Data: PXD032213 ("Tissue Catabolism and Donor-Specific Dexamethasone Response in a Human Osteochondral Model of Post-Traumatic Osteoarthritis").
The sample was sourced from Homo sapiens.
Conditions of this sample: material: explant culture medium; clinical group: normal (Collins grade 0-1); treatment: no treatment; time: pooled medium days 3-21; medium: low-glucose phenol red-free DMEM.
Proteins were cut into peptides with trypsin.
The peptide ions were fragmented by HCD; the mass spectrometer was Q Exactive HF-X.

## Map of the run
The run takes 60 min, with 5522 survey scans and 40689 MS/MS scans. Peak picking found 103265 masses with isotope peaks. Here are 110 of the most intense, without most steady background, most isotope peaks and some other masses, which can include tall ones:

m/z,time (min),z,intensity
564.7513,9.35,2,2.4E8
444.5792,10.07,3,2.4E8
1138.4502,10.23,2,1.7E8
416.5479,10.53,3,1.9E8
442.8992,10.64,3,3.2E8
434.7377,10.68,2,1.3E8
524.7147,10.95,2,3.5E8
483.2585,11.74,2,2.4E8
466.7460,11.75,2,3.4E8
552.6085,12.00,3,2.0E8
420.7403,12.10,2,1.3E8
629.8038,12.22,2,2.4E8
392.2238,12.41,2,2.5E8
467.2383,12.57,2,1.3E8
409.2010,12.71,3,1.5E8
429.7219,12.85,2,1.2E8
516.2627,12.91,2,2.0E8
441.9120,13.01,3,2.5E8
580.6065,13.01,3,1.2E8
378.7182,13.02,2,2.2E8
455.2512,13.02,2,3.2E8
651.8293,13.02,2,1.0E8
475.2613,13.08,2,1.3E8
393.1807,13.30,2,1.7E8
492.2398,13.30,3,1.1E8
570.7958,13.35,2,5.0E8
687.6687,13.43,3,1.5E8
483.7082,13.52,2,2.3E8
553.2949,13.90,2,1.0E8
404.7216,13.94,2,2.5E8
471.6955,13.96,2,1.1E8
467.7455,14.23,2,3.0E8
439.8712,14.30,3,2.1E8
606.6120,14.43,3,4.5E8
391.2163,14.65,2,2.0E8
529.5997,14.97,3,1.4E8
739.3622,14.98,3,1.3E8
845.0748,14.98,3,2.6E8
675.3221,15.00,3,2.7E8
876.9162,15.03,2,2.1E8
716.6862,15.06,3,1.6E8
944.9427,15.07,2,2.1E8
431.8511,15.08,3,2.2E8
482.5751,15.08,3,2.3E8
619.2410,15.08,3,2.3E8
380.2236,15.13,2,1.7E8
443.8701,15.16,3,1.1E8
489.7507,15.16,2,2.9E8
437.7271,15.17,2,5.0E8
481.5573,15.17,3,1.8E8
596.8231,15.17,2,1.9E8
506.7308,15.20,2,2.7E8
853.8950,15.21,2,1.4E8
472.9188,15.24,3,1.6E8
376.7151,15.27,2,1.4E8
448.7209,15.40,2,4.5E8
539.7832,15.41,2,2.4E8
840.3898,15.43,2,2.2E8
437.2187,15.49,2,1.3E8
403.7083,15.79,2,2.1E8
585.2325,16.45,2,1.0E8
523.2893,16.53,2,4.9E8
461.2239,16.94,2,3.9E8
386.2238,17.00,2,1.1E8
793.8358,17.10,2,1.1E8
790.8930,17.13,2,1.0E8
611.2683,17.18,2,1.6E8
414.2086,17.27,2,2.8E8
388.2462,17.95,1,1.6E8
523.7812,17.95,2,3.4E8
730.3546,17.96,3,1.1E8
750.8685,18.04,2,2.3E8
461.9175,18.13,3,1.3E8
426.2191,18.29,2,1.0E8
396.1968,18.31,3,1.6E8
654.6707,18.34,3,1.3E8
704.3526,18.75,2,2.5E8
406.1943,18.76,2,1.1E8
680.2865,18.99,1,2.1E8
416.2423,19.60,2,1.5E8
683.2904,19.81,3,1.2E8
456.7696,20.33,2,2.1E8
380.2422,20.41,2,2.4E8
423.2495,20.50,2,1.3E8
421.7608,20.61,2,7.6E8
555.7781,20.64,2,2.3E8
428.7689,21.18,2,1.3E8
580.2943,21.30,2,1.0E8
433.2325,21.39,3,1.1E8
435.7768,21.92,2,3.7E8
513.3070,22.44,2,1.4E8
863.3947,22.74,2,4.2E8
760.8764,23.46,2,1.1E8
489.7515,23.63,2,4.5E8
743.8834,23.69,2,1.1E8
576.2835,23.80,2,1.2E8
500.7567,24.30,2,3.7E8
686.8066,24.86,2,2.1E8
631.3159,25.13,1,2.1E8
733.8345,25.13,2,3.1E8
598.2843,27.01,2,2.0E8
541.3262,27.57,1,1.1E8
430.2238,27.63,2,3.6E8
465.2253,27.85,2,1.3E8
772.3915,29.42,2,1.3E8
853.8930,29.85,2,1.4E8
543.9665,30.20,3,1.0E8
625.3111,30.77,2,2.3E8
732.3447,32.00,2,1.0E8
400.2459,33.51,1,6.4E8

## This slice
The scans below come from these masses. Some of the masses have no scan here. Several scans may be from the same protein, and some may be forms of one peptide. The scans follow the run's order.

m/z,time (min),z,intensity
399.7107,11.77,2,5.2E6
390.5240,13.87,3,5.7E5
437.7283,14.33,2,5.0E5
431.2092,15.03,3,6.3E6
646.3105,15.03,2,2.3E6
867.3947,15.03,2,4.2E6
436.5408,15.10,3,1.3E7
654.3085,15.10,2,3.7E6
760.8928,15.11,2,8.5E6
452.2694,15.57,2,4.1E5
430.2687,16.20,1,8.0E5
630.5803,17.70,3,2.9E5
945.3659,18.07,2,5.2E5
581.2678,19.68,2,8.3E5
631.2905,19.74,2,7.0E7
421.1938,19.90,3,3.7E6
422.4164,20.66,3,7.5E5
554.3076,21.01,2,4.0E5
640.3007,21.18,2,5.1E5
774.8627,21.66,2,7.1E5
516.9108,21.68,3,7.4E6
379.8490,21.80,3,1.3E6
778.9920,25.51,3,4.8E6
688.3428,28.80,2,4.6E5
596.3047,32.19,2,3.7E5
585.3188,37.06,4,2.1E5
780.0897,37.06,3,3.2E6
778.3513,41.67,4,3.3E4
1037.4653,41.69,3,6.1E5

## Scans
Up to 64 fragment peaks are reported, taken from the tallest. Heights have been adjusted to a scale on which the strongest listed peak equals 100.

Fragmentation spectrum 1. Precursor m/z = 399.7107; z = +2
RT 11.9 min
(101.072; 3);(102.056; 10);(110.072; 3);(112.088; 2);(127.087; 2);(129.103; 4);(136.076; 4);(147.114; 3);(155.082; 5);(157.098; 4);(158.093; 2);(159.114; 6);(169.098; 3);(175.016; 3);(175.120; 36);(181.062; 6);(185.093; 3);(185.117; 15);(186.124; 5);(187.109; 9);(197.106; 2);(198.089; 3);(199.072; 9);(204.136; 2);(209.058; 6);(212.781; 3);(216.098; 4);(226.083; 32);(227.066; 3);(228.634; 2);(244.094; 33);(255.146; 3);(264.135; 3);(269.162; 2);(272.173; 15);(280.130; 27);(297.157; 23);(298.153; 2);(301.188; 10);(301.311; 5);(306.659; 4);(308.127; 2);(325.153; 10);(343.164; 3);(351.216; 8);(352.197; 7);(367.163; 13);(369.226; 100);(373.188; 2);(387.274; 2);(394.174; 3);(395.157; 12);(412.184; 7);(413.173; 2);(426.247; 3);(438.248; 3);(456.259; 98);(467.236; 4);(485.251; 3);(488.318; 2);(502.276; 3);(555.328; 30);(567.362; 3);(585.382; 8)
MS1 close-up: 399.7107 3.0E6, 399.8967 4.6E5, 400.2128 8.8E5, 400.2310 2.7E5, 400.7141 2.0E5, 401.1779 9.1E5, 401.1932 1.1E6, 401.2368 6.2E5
Suggested sequence: ENVSPPR
Confidence in the match: high, 99%
Protein: Fibronectin (FN1, P02751)
Labelled peaks:
* 369.23 = y3
* 456.26 = y4
* 175.12 = y1
* 244.09 = b2
* 226.08 = b2-H2O
* 555.33 = y5
* 272.17 = y2
* 325.15 = b3-H2O
* 102.06 = a1
* 187.11 = VS internal
* 351.22 = y3-H2O
* 412.18 = b4-H2O
* 352.20 = y3-NH3
* 159.11 = VS-CO internal
* 216.10 = a2
* 157.10 = SP-CO internal
* 438.25 = y4-H2O
* 255.15 = y2-NH3
* 185.09 = SP internal
* 227.07 = b2-NH3
* 169.10 = VS-H2O internal
* 343.16 = b3
* 413.17 = b4-NH3
* 158.09 = y1-NH3
* 112.09 = immonium R-NH3
* 228.63 = y4²⁺
* 269.16 = y5-H2O²⁺

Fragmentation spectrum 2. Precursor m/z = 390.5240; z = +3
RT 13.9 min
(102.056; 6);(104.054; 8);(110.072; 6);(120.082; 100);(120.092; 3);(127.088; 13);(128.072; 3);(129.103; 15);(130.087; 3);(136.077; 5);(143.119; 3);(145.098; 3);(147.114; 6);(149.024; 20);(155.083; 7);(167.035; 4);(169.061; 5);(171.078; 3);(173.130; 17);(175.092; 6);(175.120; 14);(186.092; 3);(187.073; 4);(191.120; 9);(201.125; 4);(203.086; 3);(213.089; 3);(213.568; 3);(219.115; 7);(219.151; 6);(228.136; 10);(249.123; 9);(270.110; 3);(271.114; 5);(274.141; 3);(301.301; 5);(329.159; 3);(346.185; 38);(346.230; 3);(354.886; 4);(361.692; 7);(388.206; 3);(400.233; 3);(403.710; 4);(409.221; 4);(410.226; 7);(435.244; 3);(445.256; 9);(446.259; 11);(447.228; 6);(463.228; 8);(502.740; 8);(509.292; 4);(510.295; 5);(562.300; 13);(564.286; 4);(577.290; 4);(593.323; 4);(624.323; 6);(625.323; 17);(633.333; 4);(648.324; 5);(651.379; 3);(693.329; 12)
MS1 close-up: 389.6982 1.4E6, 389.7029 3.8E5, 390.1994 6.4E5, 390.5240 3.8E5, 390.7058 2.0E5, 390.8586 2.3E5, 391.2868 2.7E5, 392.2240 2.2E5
Suggested sequence: FESLEEC(+57.02)KK
Confidence in the match: high, 99%
Protein: Tissue factor pathway inhibitor (TFPI, P10646)
Labelled peaks:
* 120.08 = immonium F
* 129.10 = y1-H2O
* 693.33 = y5
* 249.12 = a2
* 502.74 = y8-H2O²⁺
* 147.11 = y1
* 102.06 = immonium E
* 447.23 = y7²⁺
* 564.29 = y4
* 403.71 = y6²⁺
* 130.09 = y1-NH3
* 435.24 = y3

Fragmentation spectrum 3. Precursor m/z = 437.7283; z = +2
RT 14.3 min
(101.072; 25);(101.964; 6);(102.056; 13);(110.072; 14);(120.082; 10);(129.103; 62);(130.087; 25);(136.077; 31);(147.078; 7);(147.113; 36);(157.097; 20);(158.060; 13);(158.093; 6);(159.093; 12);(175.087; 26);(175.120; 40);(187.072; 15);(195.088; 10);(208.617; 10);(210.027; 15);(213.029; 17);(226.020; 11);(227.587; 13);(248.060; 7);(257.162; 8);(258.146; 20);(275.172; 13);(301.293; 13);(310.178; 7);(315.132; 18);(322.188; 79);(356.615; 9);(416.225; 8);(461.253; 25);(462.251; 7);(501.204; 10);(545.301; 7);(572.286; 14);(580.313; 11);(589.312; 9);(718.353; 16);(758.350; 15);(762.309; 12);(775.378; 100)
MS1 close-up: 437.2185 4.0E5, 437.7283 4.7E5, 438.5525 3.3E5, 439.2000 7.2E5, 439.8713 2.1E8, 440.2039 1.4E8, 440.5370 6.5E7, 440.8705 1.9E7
Suggested sequence: VGEQWQK
Confidence in the match: high, 99%
Protein: Fibronectin (FN1, P02751)
Labelled peaks:
* 775.38 = y6
* 129.10 = a2
* 147.11 = y1
* 130.09 = y1-NH3
* 101.07 = immonium Q
* 461.25 = y3
* 157.10 = b2
* 258.15 = a3
* 315.13 = GEQ internal
* 718.35 = y5
* 758.35 = y6-NH3
* 187.07 = GE internal
* 572.29 = y4-NH3
* 102.06 = immonium E
* 275.17 = y2
* 159.09 = immonium W
* 589.31 = y4
* 257.16 = y2-H2O

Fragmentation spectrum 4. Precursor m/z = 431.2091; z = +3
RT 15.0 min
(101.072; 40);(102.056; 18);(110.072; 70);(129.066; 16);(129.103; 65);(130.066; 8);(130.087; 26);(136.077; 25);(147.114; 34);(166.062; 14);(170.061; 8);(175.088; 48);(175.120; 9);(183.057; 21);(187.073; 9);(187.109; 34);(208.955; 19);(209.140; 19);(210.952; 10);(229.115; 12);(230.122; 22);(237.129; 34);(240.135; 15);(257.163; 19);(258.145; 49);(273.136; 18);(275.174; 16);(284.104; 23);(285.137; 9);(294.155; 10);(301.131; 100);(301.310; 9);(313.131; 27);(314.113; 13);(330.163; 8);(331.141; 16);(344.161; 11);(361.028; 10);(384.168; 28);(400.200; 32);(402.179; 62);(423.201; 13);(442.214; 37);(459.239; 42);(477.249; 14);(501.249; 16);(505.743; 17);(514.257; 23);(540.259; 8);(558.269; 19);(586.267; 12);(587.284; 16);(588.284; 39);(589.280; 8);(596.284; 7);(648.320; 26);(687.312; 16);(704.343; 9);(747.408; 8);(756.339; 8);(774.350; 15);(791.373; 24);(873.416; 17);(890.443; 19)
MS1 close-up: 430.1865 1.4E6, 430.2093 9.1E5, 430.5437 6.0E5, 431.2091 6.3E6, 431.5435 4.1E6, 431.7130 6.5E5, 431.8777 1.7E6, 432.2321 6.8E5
Suggested sequence: TYHVGEQW(+15.99)QK
Confidence in the match: fairly high, 90%
Protein: Fibronectin (FN1, P02751)
Labelled peaks:
* 110.07 = immonium H
* 129.10 = y1-H2O
* 402.18 = b3
* 258.15 = y2-NH3
* 459.24 = y3-H2O
* 101.07 = immonium Q
* 588.28 = y4-NH3
* 147.11 = y1
* 400.20 = YHV internal
* 384.17 = b3-H2O
* 130.09 = y1-NH3
* 136.08 = immonium Y
* 791.37 = y6
* 514.26 = y8²⁺
* 890.44 = y7
* 558.27 = b5
* 257.16 = y2-H2O
* 102.06 = immonium E
* 505.74 = y8-NH3²⁺
* 873.42 = y7-NH3
* 687.31 = b6
* 501.25 = b4
* 275.17 = y2
* 774.35 = y6-NH3
* 477.25 = y3
* 423.20 = HVGE internal
* 344.16 = b6²⁺
* 540.26 = b5-H2O

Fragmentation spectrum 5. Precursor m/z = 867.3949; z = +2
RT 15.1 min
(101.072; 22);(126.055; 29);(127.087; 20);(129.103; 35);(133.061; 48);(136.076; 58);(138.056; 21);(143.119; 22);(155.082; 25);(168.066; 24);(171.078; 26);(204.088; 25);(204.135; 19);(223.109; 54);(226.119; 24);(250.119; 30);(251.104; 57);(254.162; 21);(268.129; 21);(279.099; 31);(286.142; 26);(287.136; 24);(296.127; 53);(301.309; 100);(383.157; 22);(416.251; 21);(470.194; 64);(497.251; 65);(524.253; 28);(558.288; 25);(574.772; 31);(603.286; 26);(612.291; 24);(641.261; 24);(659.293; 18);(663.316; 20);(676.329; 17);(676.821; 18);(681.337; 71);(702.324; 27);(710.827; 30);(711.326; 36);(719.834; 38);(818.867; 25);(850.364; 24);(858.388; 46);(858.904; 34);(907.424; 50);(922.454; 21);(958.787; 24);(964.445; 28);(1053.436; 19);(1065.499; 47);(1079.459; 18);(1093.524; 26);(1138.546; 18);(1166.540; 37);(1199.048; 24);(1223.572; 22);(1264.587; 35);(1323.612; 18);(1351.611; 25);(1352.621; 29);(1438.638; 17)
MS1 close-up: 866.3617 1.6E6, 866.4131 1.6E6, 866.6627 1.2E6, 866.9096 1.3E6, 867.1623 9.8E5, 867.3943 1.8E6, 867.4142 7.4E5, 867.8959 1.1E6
Suggested sequence: RPGGEPSPEGTTGQSYN
Confidence in the match: high, 99%
Protein: Fibronectin (FN1, P02751)
Labelled peaks:
* 681.34 = b7
* 497.25 = b5
* 136.08 = immonium Y
* 251.10 = SY internal
* 223.11 = SY-CO internal
* 296.13 = y2
* 907.42 = b9
* 133.06 = y1
* 1065.50 = b11
* 858.39 = parent-H2O²⁺
* 719.83 = b15²⁺
* 1166.54 = b12
* 711.33 = b15-NH3²⁺
* 279.10 = y2-NH3
* 574.77 = b12-H2O²⁺
* 710.83 = b15-H2O²⁺
* 1352.62 = b14 13C
* 524.25 = b11-H2O²⁺
* 964.45 = b10
* 603.29 = b13-H2O²⁺
* 1351.61 = b14
* 155.08 = PG internal
* 287.14 = TGQ internal
* 612.29 = b13²⁺
* 1223.57 = b13
* 383.16 = y3
* 101.07 = immonium Q
* 254.16 = b2
* 663.32 = b7-H2O
* 127.09 = PG-CO internal
* 1053.44 = y10
* 1138.55 = a12
* 1438.64 = b15
* 676.33 = b14²⁺

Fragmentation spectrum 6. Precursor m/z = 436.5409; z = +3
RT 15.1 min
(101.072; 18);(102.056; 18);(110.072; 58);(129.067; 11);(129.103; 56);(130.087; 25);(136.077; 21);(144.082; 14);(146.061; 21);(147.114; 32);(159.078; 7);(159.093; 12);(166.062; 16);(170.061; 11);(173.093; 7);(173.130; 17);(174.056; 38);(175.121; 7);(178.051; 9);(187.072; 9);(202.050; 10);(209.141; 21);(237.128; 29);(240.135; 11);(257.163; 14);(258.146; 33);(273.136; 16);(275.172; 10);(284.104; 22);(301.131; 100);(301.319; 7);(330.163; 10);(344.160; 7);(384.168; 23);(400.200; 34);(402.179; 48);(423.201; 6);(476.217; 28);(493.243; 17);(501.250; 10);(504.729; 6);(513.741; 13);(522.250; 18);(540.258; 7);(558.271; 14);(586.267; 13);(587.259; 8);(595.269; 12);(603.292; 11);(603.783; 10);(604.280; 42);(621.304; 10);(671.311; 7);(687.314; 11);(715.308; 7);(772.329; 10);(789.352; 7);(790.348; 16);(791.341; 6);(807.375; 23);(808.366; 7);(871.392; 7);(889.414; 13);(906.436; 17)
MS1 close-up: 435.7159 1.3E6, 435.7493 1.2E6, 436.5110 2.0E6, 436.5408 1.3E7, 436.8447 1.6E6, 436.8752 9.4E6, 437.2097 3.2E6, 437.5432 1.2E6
Against scan 4, the neutral mass is about 16.00 Da heavier. The peaks in common include scan 4's b3, b4, b5, b6, b6²⁺, y1 and y2. Shifted by that mass, divided by the ion's charge: that scan's y3 to 493.24, y6 to 807.38, y7 to 906.44, y8²⁺ to 522.25.
Suggested sequence: TYHVGEQW(+31.99)QK
Confidence in the match: fairly high, 90%
Protein: Fibronectin (FN1, P02751)
Labelled peaks:
* 301.13 = YH internal
* 110.07 = immonium H
* 129.10 = y1-H2O
* 402.18 = b3
* 604.28 = y4-NH3
* 400.20 = YHV internal
* 258.15 = y2-NH3
* 147.11 = y1
* 476.22 = y3-NH3
* 130.09 = y1-NH3
* 807.38 = y6
* 384.17 = b3-H2O
* 136.08 = immonium Y
* 102.06 = immonium E
* 101.07 = immonium Q
* 522.25 = y8²⁺
* 493.24 = y3
* 906.44 = y7
* 790.35 = y6-NH3
* 273.14 = YH-CO internal
* 558.27 = b5
* 257.16 = y2-H2O
* 889.41 = y7-NH3
* 513.74 = y8-NH3²⁺
* 159.09 = immonium W
* 595.27 = y9-NH3²⁺
* 603.29 = y4-H2O
* 687.31 = b6
* 501.25 = b4
* 275.17 = y2
* 621.30 = y4
* 603.78 = y9²⁺
* 187.07 = GE internal
* 789.35 = y6-H2O
* 159.08 = GE-CO internal
* 344.16 = b6²⁺
* 540.26 = b5-H2O
* 423.20 = HVGE internal

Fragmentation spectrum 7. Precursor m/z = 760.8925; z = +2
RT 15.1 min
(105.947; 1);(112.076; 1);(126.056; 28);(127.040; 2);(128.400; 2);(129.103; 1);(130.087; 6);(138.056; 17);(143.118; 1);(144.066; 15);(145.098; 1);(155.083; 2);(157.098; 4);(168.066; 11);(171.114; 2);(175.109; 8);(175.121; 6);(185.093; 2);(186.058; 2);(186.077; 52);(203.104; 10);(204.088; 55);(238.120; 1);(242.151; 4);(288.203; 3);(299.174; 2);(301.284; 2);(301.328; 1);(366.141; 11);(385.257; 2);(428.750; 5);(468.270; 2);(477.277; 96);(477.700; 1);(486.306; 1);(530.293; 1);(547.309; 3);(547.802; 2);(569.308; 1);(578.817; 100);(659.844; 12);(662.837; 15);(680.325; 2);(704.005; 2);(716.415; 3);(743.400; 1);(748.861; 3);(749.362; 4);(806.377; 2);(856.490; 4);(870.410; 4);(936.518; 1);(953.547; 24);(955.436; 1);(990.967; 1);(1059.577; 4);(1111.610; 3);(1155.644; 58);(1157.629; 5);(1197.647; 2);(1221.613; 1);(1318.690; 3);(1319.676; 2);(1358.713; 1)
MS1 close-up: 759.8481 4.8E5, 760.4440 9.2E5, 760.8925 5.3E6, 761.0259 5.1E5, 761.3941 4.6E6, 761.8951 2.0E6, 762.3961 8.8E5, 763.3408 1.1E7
Suggested sequence: TTPPTTATPIR, carrying O-linked sugar of composition HexNAc1Hex1 (+365.132 Da) at an undetermined site
Confidence in the match: fairly high, 90%
Protein: Fibronectin (FN1, P02751)
Labelled peaks:
* 477.28 = y9²⁺
* 1155.64 = Y0
* 204.09 = oxonium HexNAc
* 186.08 = oxonium HexNAc-H2O
* 953.55 = y9
* 138.06 = oxonium HexNAc fragment
* 144.07 = oxonium HexNAc fragment
* 168.07 = oxonium HexNAc-2H2O
* 366.14 = oxonium HexHexNAc
* 203.10 = b2
* 175.11 = a2
* 175.12 = y1
* 428.75 = y8²⁺
* 856.49 = y8
* 288.20 = y2
* 468.27 = y9-H2O²⁺
* 385.26 = y3
* 185.09 = b2-H2O
* 486.31 = y4
* 936.52 = y9-NH3
* 1358.71 = Y1

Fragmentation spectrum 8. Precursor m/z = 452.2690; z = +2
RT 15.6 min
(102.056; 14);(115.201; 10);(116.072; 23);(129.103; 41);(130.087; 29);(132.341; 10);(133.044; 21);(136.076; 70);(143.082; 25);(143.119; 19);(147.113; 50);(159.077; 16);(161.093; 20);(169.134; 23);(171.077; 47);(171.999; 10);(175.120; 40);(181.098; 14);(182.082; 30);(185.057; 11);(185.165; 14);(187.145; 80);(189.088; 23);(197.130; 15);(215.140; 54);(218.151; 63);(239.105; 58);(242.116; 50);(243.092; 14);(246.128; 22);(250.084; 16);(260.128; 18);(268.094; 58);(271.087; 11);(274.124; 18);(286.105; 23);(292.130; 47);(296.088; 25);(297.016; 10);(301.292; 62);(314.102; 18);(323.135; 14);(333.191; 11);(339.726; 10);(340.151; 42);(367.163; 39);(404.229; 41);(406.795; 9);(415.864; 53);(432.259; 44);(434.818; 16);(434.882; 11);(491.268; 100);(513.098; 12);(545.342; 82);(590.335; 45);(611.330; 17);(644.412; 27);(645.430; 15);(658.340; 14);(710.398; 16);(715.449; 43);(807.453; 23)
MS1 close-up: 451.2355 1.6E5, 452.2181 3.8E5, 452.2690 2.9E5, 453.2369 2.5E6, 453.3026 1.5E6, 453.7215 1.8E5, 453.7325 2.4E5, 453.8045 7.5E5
Suggested sequence: STAVIVSAR
Confidence in the match: high, 99%
Protein: Plasminogen activator inhibitor 1 (SERPINE1, P05121)
Labelled peaks:
* 545.34 = y5
* 242.12 = b3-H2O
* 171.08 = b2-H2O
* 432.26 = y4
* 715.45 = y7
* 175.12 = y1
* 644.41 = y6
* 189.09 = b2
* 161.09 = a2
* 260.13 = b3
* 333.19 = y3

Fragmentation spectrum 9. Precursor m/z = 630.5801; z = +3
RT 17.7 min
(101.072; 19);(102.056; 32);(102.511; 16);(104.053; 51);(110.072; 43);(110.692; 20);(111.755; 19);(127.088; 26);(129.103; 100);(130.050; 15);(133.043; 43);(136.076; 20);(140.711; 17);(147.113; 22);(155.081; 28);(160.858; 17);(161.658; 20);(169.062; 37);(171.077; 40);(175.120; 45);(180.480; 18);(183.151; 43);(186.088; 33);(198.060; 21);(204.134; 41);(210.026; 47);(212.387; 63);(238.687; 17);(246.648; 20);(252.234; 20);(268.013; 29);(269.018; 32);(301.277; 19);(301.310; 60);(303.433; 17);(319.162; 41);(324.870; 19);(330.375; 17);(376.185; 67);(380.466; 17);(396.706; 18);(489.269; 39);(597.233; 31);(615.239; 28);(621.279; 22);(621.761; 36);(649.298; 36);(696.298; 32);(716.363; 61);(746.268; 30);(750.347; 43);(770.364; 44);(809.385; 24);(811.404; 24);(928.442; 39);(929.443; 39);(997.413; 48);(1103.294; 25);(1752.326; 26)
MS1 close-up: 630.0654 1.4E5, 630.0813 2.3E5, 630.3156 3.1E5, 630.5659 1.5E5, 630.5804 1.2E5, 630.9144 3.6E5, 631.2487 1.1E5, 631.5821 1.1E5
Suggested sequence: QGEN(+0.98)GQMM(+15.99)SC(+57.02)TC(+57.02)LGN(+0.98)GK
Confidence in the match: medium, 75%
Not ruled out: QGEN(+0.98)GQM(+15.99)MSC(+57.02)TC(+57.02)LGN(+0.98)GK (very low, 15%)
Protein: Fibronectin (FN1, P02751)
Labelled peaks (top candidate):
* 129.10 = y1-H2O
* 376.19 = y4
* 104.05 = immonium M
* 997.41 = y9
* 133.04 = immonium C(cam)
* 750.35 = y7
* 204.13 = y2
* 319.16 = y3
* 489.27 = y5
* 169.06 = b2-NH3
* 649.30 = y6
* 186.09 = b2
* 102.06 = immonium E
* 597.23 = b6-H2O
* 615.24 = b6
* 147.11 = y1
* 101.07 = a1

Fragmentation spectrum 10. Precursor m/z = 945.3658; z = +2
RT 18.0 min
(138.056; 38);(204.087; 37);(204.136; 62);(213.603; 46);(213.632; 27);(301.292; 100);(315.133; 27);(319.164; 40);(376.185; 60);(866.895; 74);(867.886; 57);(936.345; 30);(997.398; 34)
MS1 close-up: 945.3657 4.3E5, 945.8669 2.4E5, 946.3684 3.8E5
Suggested sequence: QGEN(+0.98)GQM(+15.99)MSC(+57.02)TC(+57.02)LGN(+0.98)GK
Confidence in the match: low, 40%
Not ruled out: QGEN(+0.98)GQMM(+15.99)SC(+57.02)TC(+57.02)LGN(+0.98)GK (low, 40%); something else (very low, 20%)
Protein: Fibronectin (FN1, P02751), if the peptide is right
Labelled peaks (top candidate):
* 204.14 = y2
* 376.19 = y4
* 319.16 = y3
* 315.13 = b3

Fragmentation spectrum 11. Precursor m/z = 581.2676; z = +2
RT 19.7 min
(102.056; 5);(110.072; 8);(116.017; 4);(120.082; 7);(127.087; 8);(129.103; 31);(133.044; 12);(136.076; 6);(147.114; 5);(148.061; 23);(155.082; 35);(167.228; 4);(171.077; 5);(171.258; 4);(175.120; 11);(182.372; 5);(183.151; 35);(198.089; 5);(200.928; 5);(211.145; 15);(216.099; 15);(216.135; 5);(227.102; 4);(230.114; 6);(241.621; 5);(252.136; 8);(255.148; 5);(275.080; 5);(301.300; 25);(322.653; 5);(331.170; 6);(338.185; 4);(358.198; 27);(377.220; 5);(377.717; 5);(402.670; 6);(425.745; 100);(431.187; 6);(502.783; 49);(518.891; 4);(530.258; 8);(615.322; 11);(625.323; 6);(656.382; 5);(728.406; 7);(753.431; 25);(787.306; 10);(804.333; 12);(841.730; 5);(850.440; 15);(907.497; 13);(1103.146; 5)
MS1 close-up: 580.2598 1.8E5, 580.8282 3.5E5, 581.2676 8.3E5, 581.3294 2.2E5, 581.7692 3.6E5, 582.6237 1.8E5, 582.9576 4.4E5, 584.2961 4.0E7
Suggested sequence: TNTNVNC(+57.02)PIE
Confidence in the match: high, 99%
Protein: Fibronectin (FN1, P02751)
Labelled peaks:
* 358.20 = y3
* 148.06 = y1
* 216.10 = b2
* 133.04 = immonium C(cam)
* 804.33 = b7
* 787.31 = b7-NH3
* 530.26 = b5
* 431.19 = b4
* 102.06 = immonium E
* 198.09 = b2-H2O

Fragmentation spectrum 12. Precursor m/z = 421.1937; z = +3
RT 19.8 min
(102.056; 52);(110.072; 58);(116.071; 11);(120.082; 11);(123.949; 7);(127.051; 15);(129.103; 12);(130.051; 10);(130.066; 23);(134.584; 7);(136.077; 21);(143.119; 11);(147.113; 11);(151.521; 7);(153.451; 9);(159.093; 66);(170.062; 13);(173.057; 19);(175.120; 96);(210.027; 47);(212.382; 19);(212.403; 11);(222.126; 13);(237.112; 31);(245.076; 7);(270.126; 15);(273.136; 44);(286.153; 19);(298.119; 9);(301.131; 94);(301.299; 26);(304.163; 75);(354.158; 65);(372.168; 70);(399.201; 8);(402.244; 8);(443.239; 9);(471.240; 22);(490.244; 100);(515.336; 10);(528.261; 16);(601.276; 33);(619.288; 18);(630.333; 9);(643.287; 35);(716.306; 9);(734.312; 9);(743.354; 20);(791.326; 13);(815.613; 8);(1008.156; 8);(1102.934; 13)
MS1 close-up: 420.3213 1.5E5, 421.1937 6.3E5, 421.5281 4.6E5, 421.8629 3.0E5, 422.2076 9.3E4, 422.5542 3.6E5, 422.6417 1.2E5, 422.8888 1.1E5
Suggested sequence: HYAVGDEWER
Confidence in the match: high, 99%
Protein: Fibronectin (FN1, P02751)
Labelled peaks:
* 490.24 = y3
* 175.12 = y1
* 301.13 = b2
* 304.16 = y2
* 372.17 = b3
* 159.09 = immonium W
* 354.16 = b3-H2O
* 110.07 = immonium H
* 102.06 = immonium E
* 273.14 = a2
* 643.29 = b6
* 601.28 = y4-H2O
* 237.11 = y3-NH3²⁺
* 471.24 = b4
* 136.08 = immonium Y
* 286.15 = y2-H2O
* 173.06 = GD internal
* 619.29 = y4
* 528.26 = b5
* 443.24 = a4
* 734.31 = y5
* 716.31 = y5-H2O
* 245.08 = DE internal

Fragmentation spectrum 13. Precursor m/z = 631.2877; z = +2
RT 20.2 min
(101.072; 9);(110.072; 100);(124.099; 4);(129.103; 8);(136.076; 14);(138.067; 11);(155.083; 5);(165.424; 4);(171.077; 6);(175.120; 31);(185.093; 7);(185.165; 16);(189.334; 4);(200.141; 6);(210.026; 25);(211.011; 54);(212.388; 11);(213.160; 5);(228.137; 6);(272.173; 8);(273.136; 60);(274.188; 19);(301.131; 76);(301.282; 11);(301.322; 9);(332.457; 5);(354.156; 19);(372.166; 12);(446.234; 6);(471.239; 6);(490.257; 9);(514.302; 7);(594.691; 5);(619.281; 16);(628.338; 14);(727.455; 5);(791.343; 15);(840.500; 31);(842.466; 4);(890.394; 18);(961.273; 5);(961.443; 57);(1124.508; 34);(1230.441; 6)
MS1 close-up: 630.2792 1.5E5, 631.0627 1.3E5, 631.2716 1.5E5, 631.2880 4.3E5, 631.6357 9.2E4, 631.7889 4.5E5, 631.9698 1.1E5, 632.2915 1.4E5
The same neutral mass as scan 12, in a different charge state and at about the same time. The peaks in common include scan 12's b2, b3, b4, y1 and y4.
Suggested sequence: HYAVGDEWER
Confidence in the match: high, 99%
Protein: Fibronectin (FN1, P02751)
Labelled peaks:
* 110.07 = immonium H
* 301.13 = b2
* 273.14 = a2
* 961.44 = y8
* 1124.51 = y9
* 175.12 = y1
* 354.16 = b3-H2O
* 619.28 = y4
* 791.34 = y6
* 136.08 = immonium Y
* 372.17 = b3
* 471.24 = b4
* 228.14 = AVG internal

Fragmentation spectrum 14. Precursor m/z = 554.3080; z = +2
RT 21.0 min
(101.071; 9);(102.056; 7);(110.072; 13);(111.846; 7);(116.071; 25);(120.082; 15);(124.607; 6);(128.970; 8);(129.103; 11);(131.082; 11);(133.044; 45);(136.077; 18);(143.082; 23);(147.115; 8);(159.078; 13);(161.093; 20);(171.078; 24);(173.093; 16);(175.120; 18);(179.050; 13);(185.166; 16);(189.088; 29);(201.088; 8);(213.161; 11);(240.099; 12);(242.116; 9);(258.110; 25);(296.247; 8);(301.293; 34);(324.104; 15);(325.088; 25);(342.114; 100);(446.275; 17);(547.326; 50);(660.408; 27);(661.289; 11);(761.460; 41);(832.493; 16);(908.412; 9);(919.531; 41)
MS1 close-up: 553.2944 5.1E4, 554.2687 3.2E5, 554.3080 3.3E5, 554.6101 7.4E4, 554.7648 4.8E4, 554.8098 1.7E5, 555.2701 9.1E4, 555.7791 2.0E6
Suggested sequence: STSATLTGLTR
Confidence in the match: high, 99%
Protein: Fibronectin (FN1, P02751)
Labelled peaks:
* 547.33 = y5
* 919.53 = y9
* 761.46 = y7
* 189.09 = b2
* 660.41 = y6
* 258.11 = b3-H2O
* 171.08 = b2-H2O
* 161.09 = a2
* 175.12 = y1
* 446.28 = y4
* 832.49 = y8

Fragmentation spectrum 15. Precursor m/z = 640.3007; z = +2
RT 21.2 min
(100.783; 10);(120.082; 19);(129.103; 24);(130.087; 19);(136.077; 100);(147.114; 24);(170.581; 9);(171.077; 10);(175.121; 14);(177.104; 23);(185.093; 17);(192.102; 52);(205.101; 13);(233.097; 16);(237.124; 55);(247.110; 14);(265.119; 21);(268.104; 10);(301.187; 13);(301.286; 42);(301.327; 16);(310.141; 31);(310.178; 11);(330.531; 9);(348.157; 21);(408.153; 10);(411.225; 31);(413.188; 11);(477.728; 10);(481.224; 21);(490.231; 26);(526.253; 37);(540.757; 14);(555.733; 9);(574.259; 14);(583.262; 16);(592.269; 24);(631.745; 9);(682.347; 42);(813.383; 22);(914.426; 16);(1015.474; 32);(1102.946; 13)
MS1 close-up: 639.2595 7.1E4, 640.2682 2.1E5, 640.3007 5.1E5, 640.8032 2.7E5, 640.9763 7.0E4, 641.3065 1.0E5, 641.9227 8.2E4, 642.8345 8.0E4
Suggested sequence: YTTTMGVN(+0.98)TYK
Confidence in the match: high, 99%
Protein: Complement C1r subcomponent (C1R, P00736)
Labelled peaks:
* 136.08 = immonium Y
* 237.12 = a2
* 682.35 = y6
* 526.25 = y4
* 1015.47 = y9
* 411.23 = y3
* 129.10 = y1-H2O
* 147.11 = y1
* 813.38 = y7
* 265.12 = b2
* 348.16 = b3-H2O
* 130.09 = y1-NH3
* 233.10 = TM internal
* 914.43 = y8
* 247.11 = b2-H2O
* 205.10 = TM-CO internal
* 310.18 = y2

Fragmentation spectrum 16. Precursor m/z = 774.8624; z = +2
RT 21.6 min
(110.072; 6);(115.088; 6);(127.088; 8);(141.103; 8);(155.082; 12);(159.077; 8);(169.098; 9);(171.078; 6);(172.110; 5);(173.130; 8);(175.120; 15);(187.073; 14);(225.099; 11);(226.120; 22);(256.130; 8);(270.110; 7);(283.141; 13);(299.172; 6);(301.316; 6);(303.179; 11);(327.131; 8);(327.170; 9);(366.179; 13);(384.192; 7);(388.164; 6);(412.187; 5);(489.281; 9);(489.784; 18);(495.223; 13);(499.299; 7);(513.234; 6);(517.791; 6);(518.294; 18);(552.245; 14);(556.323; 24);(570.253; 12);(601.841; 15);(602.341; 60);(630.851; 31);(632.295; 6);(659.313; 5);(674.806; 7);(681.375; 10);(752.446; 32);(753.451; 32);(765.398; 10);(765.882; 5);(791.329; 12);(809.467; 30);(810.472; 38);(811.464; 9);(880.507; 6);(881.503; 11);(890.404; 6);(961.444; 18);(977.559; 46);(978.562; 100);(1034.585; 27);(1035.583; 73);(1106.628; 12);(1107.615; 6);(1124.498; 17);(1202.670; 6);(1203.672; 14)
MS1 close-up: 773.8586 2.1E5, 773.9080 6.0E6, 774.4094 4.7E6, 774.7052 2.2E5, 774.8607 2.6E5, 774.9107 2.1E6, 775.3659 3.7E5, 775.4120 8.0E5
Against scan 13, the neutral mass is about 287.15 Da heavier. Recurring here: scan 13's y1, y6, y8 and y9. Moved by the same mass: scan 13's b3 to 659.31 (b6 here).
Suggested sequence: TVSHYAVGDEWER
Confidence in the match: fairly high, 85%
Not ruled out: something else (very low, 15%)
Protein: Fibronectin (FN1, P02751)
Labelled peaks:
* 961.44 = y8
* 1124.50 = y9
* 175.12 = y1
* 791.33 = y6
* 173.13 = a2
* 674.81 = y11²⁺
* 110.07 = immonium H
* 890.40 = y7
* 659.31 = b6

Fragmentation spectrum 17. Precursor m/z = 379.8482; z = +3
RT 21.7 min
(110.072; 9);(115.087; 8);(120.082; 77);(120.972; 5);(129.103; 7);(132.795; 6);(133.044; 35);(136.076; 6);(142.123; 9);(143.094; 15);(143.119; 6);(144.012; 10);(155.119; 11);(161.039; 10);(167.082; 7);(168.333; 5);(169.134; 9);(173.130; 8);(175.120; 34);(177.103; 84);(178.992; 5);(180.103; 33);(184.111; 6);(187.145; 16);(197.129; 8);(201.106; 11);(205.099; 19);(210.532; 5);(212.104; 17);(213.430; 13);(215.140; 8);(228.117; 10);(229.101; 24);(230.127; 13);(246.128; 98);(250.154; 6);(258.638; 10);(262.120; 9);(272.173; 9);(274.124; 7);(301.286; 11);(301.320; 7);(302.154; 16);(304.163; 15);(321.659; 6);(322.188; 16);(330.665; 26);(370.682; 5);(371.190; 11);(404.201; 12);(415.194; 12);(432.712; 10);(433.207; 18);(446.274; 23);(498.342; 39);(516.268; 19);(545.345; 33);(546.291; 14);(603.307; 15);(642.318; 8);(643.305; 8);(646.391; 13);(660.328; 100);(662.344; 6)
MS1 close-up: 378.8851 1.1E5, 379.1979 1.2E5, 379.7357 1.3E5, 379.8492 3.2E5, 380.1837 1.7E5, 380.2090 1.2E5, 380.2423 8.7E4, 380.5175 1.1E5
Suggested sequence: C(+57.02)LGFGSGHFR
Confidence in the match: high, 99%
Protein: Fibronectin (FN1, P02751)
Labelled peaks:
* 660.33 = y6
* 246.13 = a2
* 177.10 = GF-CO internal
* 120.08 = immonium F
* 133.04 = a1
* 175.12 = y1
* 330.67 = y6²⁺
* 516.27 = y4
* 205.10 = GF internal
* 302.15 = y5²⁺
* 322.19 = y2
* 603.31 = y5
* 230.13 = y3²⁺
* 404.20 = y7²⁺
* 258.64 = y4²⁺
* 432.71 = y8²⁺
* 110.07 = immonium H
* 262.12 = GFG internal
* 643.31 = y6-NH3
* 642.32 = y6-H2O
* 274.12 = b2
* 321.66 = y6-H2O²⁺

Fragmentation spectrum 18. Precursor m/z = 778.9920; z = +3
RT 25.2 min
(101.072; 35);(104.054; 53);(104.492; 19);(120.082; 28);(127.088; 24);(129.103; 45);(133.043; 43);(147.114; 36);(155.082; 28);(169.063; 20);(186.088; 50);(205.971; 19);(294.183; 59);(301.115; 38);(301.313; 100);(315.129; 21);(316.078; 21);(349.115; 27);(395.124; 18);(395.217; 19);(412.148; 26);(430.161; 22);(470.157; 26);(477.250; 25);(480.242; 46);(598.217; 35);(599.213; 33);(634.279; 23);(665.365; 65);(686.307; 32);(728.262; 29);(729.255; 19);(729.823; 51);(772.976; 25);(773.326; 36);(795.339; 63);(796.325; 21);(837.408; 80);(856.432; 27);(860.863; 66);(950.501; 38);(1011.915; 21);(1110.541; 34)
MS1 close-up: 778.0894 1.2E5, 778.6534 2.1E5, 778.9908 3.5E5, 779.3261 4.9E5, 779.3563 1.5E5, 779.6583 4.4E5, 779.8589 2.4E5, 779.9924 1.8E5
Suggested sequence: QGEN(+0.98)GQMMSC(+57.02)TC(+57.02)LGN(+0.98)GKGEFK
Confidence in the match: fairly high, 95%
Protein: Fibronectin (FN1, P02751)
Labelled peaks:
* 837.41 = y8
* 860.86 = y15²⁺
* 665.37 = y6
* 795.34 = y14²⁺
* 294.18 = y2
* 104.05 = immonium M
* 729.82 = y13²⁺
* 186.09 = b2
* 480.24 = y4
* 129.10 = y1-H2O
* 133.04 = immonium C(cam)
* 301.12 = N(+0.98)GQ internal
* 950.50 = y9
* 773.33 = parent-NH3³⁺
* 147.11 = y1
* 598.22 = b6-NH3
* 101.07 = a1
* 1110.54 = y10
* 686.31 = y12²⁺
* 728.26 = b7-H2O
* 120.08 = immonium F
* 470.16 = b5-NH3
* 412.15 = b4-H2O
* 772.98 = parent-H2O³⁺
* 430.16 = b4
* 315.13 = b3
* 169.06 = b2-NH3
* 729.26 = b7-NH3

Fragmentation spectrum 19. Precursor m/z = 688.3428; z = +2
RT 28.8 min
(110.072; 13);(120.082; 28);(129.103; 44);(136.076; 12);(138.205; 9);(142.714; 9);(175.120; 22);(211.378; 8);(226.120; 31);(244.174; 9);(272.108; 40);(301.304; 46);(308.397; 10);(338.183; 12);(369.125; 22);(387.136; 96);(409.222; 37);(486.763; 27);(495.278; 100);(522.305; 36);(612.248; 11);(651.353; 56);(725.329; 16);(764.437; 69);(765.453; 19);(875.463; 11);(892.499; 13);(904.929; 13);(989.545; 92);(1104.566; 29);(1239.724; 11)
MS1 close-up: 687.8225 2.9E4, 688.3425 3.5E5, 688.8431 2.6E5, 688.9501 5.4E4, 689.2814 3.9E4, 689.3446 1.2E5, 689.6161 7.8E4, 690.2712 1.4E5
Suggested sequence: C(+39.99)KDPQLEIAYR
Confidence in the match: medium, 75%
Not ruled out: something else (very low, 25%)
Protein: SPARC-related modular calcium-binding protein 2 (SMOC2, Q9H3U7), if the peptide is right
Labelled peaks:
* 495.28 = y8²⁺
* 387.14 = b3
* 989.55 = y8
* 764.44 = y6
* 651.35 = y5
* 272.11 = b2
* 409.22 = y3
* 522.31 = y4
* 226.12 = PQ internal
* 1104.57 = y9
* 486.76 = y8-NH3²⁺
* 369.13 = b3-H2O
* 175.12 = y1
* 725.33 = b6
* 892.50 = y7
* 136.08 = immonium Y
* 338.18 = y2
* 612.25 = b5
* 875.46 = y7-NH3

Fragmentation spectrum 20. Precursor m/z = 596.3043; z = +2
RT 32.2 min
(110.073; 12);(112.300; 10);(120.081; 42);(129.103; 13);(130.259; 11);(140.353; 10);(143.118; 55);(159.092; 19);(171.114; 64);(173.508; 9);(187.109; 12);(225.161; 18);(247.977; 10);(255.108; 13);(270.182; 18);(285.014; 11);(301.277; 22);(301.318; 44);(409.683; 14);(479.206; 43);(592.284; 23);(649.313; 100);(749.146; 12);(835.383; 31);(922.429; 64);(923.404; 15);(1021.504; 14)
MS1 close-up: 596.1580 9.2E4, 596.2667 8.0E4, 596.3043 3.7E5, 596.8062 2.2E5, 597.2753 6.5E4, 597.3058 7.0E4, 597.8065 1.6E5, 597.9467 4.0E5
Suggested sequence: GIVSWGIGC(+57.02)SR
Confidence in the match: high, 99%
Protein: Complement C1r subcomponent (C1R, P00736)
Labelled peaks:
* 649.31 = y6
* 922.43 = y8
* 171.11 = b2
* 143.12 = a2
* 479.21 = y4
* 835.38 = y7
* 592.28 = y5
* 159.09 = immonium W
* 270.18 = b3
* 1021.50 = y9
* 409.68 = y7-NH3²⁺
* 187.11 = VS internal

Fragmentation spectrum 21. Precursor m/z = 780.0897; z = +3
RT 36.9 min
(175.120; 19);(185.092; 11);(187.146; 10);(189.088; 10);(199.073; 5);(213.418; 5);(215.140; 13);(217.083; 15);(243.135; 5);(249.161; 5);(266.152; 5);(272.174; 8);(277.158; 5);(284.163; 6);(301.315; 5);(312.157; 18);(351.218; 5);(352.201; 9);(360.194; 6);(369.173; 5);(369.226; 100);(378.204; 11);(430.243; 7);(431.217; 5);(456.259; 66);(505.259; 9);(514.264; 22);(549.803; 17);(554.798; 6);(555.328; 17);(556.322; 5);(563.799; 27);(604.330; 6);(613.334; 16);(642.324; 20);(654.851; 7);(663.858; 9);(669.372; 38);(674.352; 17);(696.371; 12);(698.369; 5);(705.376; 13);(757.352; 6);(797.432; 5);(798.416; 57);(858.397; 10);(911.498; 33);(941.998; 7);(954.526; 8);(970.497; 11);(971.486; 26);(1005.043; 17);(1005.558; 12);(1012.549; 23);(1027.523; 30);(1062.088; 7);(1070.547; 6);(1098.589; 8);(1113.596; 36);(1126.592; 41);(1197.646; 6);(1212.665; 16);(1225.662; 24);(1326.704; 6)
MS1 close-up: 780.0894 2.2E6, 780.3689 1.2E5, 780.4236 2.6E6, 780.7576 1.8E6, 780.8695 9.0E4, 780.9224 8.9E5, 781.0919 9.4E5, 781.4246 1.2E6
Compared with scan 1, the neutral mass is about 1539.84 Da heavier. Shared peaks include scan 1's y1, y2, y3, y4 and y5.
Suggested sequence: DTLTSRPAQGVVTTLENVSPPR
Confidence in the match: high, 99%
Protein: Fibronectin (FN1, P02751)
Labelled peaks:
* 369.23 = y3
* 456.26 = y4
* 798.42 = y7
* 1126.59 = b11
* 669.37 = y6
* 1113.60 = y10
* 911.50 = y8
* 1027.52 = b10
* 563.80 = b11²⁺
* 1225.66 = b12
* 1012.55 = y9
* 514.26 = b10²⁺
* 175.12 = y1
* 312.16 = b3-H2O
* 1005.04 = y19²⁺
* 555.33 = y5
* 674.35 = b6
* 1212.67 = y11
* 613.33 = b12²⁺
* 217.08 = b2
* 215.14 = TL internal
* 705.38 = b14-H2O²⁺
* 185.09 = SP internal
* 970.50 = b9
* 189.09 = a2
* 187.15 = TL-CO internal
* 505.26 = b10-H2O²⁺
* 352.20 = y3-NH3
* 663.86 = b13²⁺
* 272.17 = y2
* 954.53 = y18²⁺
* 1098.59 = a11
* 654.85 = b13-H2O²⁺
* 942.00 = b18²⁺
* 1326.70 = b13
* 604.33 = b12-H2O²⁺
* 284.16 = VSP internal
* 554.80 = b11-H2O²⁺
* 431.22 = b4
* 199.07 = b2-H2O
* 266.15 = VSP-H2O internal
* 351.22 = y3-H2O
* 243.14 = LE internal
Probably mixed in: LYTLVLTDPDAPSR/2 at m/z 780.92, with b2 277.16, b3 378.20, y4 430.24, y6 642.32, y7 757.35, y8 858.40, y9 971.49, y10 1070.55

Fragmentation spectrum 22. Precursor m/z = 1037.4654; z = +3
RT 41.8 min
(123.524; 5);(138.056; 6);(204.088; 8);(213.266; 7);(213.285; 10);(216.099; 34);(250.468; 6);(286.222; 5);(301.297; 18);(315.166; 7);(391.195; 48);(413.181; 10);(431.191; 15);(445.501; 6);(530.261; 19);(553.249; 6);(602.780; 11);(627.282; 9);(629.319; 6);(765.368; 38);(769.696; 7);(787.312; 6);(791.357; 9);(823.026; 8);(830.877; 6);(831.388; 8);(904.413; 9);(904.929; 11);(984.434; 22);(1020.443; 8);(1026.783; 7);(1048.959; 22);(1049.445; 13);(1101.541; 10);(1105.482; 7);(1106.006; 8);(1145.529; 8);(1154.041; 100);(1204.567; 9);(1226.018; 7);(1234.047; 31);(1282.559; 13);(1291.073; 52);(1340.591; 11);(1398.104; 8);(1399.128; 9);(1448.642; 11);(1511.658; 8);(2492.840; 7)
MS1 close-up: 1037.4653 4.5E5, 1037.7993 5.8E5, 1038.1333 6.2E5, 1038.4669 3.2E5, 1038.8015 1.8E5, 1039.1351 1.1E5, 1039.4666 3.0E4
Against scan 11, this peptide measures about 1948.85 Da heavier. The peaks in common include scan 11's b2, b4 and b5.
Suggested sequence: TNTNVNC(+57.02)PIEC(+57.02)FMPLDVQADREDSRE
Confidence in the match: high, 99%
Protein: Fibronectin (FN1, P02751)
Labelled peaks:
* 1154.04 = y19²⁺
* 1291.07 = y21²⁺
* 391.20 = y3
* 765.37 = y13²⁺
* 216.10 = b2
* 1234.05 = y20²⁺
* 984.43 = y16²⁺
* 1048.96 = y17²⁺
* 530.26 = b5
* 431.19 = b4
* 1282.56 = y21-NH3²⁺
* 1340.59 = y22²⁺
* 602.78 = y10²⁺
* 413.18 = b4-H2O
* 627.28 = b6-NH3
* 904.41 = y15²⁺
* 791.36 = y6
* 1204.57 = y10
* 1145.53 = y19-NH3²⁺
* 315.17 = TNV internal
* 1105.48 = y9
* 787.31 = b7-NH3
* 830.88 = y14²⁺
* 553.25 = y9²⁺

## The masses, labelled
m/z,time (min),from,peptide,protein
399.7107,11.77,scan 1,ENVSPPR,FN1
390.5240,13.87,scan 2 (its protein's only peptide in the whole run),FESLEEC(+57.02)KK,TFPI (rests on one peptide)
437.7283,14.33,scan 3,VGEQWQK,FN1
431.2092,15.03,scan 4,TYHVGEQW(+15.99)QK,FN1
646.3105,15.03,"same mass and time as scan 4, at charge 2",TYHVGEQW(+15.99)QK,FN1
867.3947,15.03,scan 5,RPGGEPSPEGTTGQSYN,FN1
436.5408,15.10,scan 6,TYHVGEQW(+31.99)QK,FN1
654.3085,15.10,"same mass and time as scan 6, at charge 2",TYHVGEQW(+31.99)QK,FN1
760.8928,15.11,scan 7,TTPPTTATPIR with O-linked sugar of composition HexNAc1Hex1 (+365.132 Da); the site is not settled,FN1
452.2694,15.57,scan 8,STAVIVSAR,SERPINE1
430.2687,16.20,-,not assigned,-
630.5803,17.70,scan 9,QGEN(+0.98)GQMM(+15.99)SC(+57.02)TC(+57.02)LGN(+0.98)GK (site uncertain),FN1
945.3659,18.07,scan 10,QGEN(+0.98)GQM(+15.99)MSC(+57.02)TC(+57.02)LGN(+0.98)GK (only a guess),"FN1, if the peptide is right"
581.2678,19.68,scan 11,TNTNVNC(+57.02)PIE,FN1
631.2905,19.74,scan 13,HYAVGDEWER,FN1
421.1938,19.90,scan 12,HYAVGDEWER,FN1
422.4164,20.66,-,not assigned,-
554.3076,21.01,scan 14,STSATLTGLTR,FN1
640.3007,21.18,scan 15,YTTTMGVN(+0.98)TYK,C1R
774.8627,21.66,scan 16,TVSHYAVGDEWER,FN1
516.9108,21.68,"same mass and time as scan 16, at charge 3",TVSHYAVGDEWER,FN1
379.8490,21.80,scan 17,C(+57.02)LGFGSGHFR,FN1
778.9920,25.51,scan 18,QGEN(+0.98)GQMMSC(+57.02)TC(+57.02)LGN(+0.98)GKGEFK,FN1
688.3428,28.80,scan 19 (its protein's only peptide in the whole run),C(+39.99)KDPQLEIAYR (uncertain),"SMOC2, if the peptide is right (rests on one peptide)"
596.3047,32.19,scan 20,GIVSWGIGC(+57.02)SR,C1R
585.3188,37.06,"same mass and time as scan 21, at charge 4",DTLTSRPAQGVVTTLENVSPPR,FN1
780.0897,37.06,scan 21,DTLTSRPAQGVVTTLENVSPPR,FN1
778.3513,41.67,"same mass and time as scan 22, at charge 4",TNTNVNC(+57.02)PIEC(+57.02)FMPLDVQADREDSRE,FN1
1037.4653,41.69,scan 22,TNTNVNC(+57.02)PIEC(+57.02)FMPLDVQADREDSRE,FN1

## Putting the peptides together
- Scans 1, 3, 4, 5, 6, 7, 9, 11, 12, 13, 14, 16, 17, 18, 21 and 22: 14 peptides of Fibronectin (FN1, P02751). These scans cover residues 1888-1909, 2151-2161, 2245-2255, 2302-2314, 2326-2335, 2358-2378, 2392-2401, 2426-2442 and 2452-2477 of its 2477 residues. Scan 10 may belong here too.
- Scans 15 and 20: 2 peptides of Complement C1r subcomponent (C1R, P00736). These scans cover residues 389-399 and 672-682 of its 705 residues.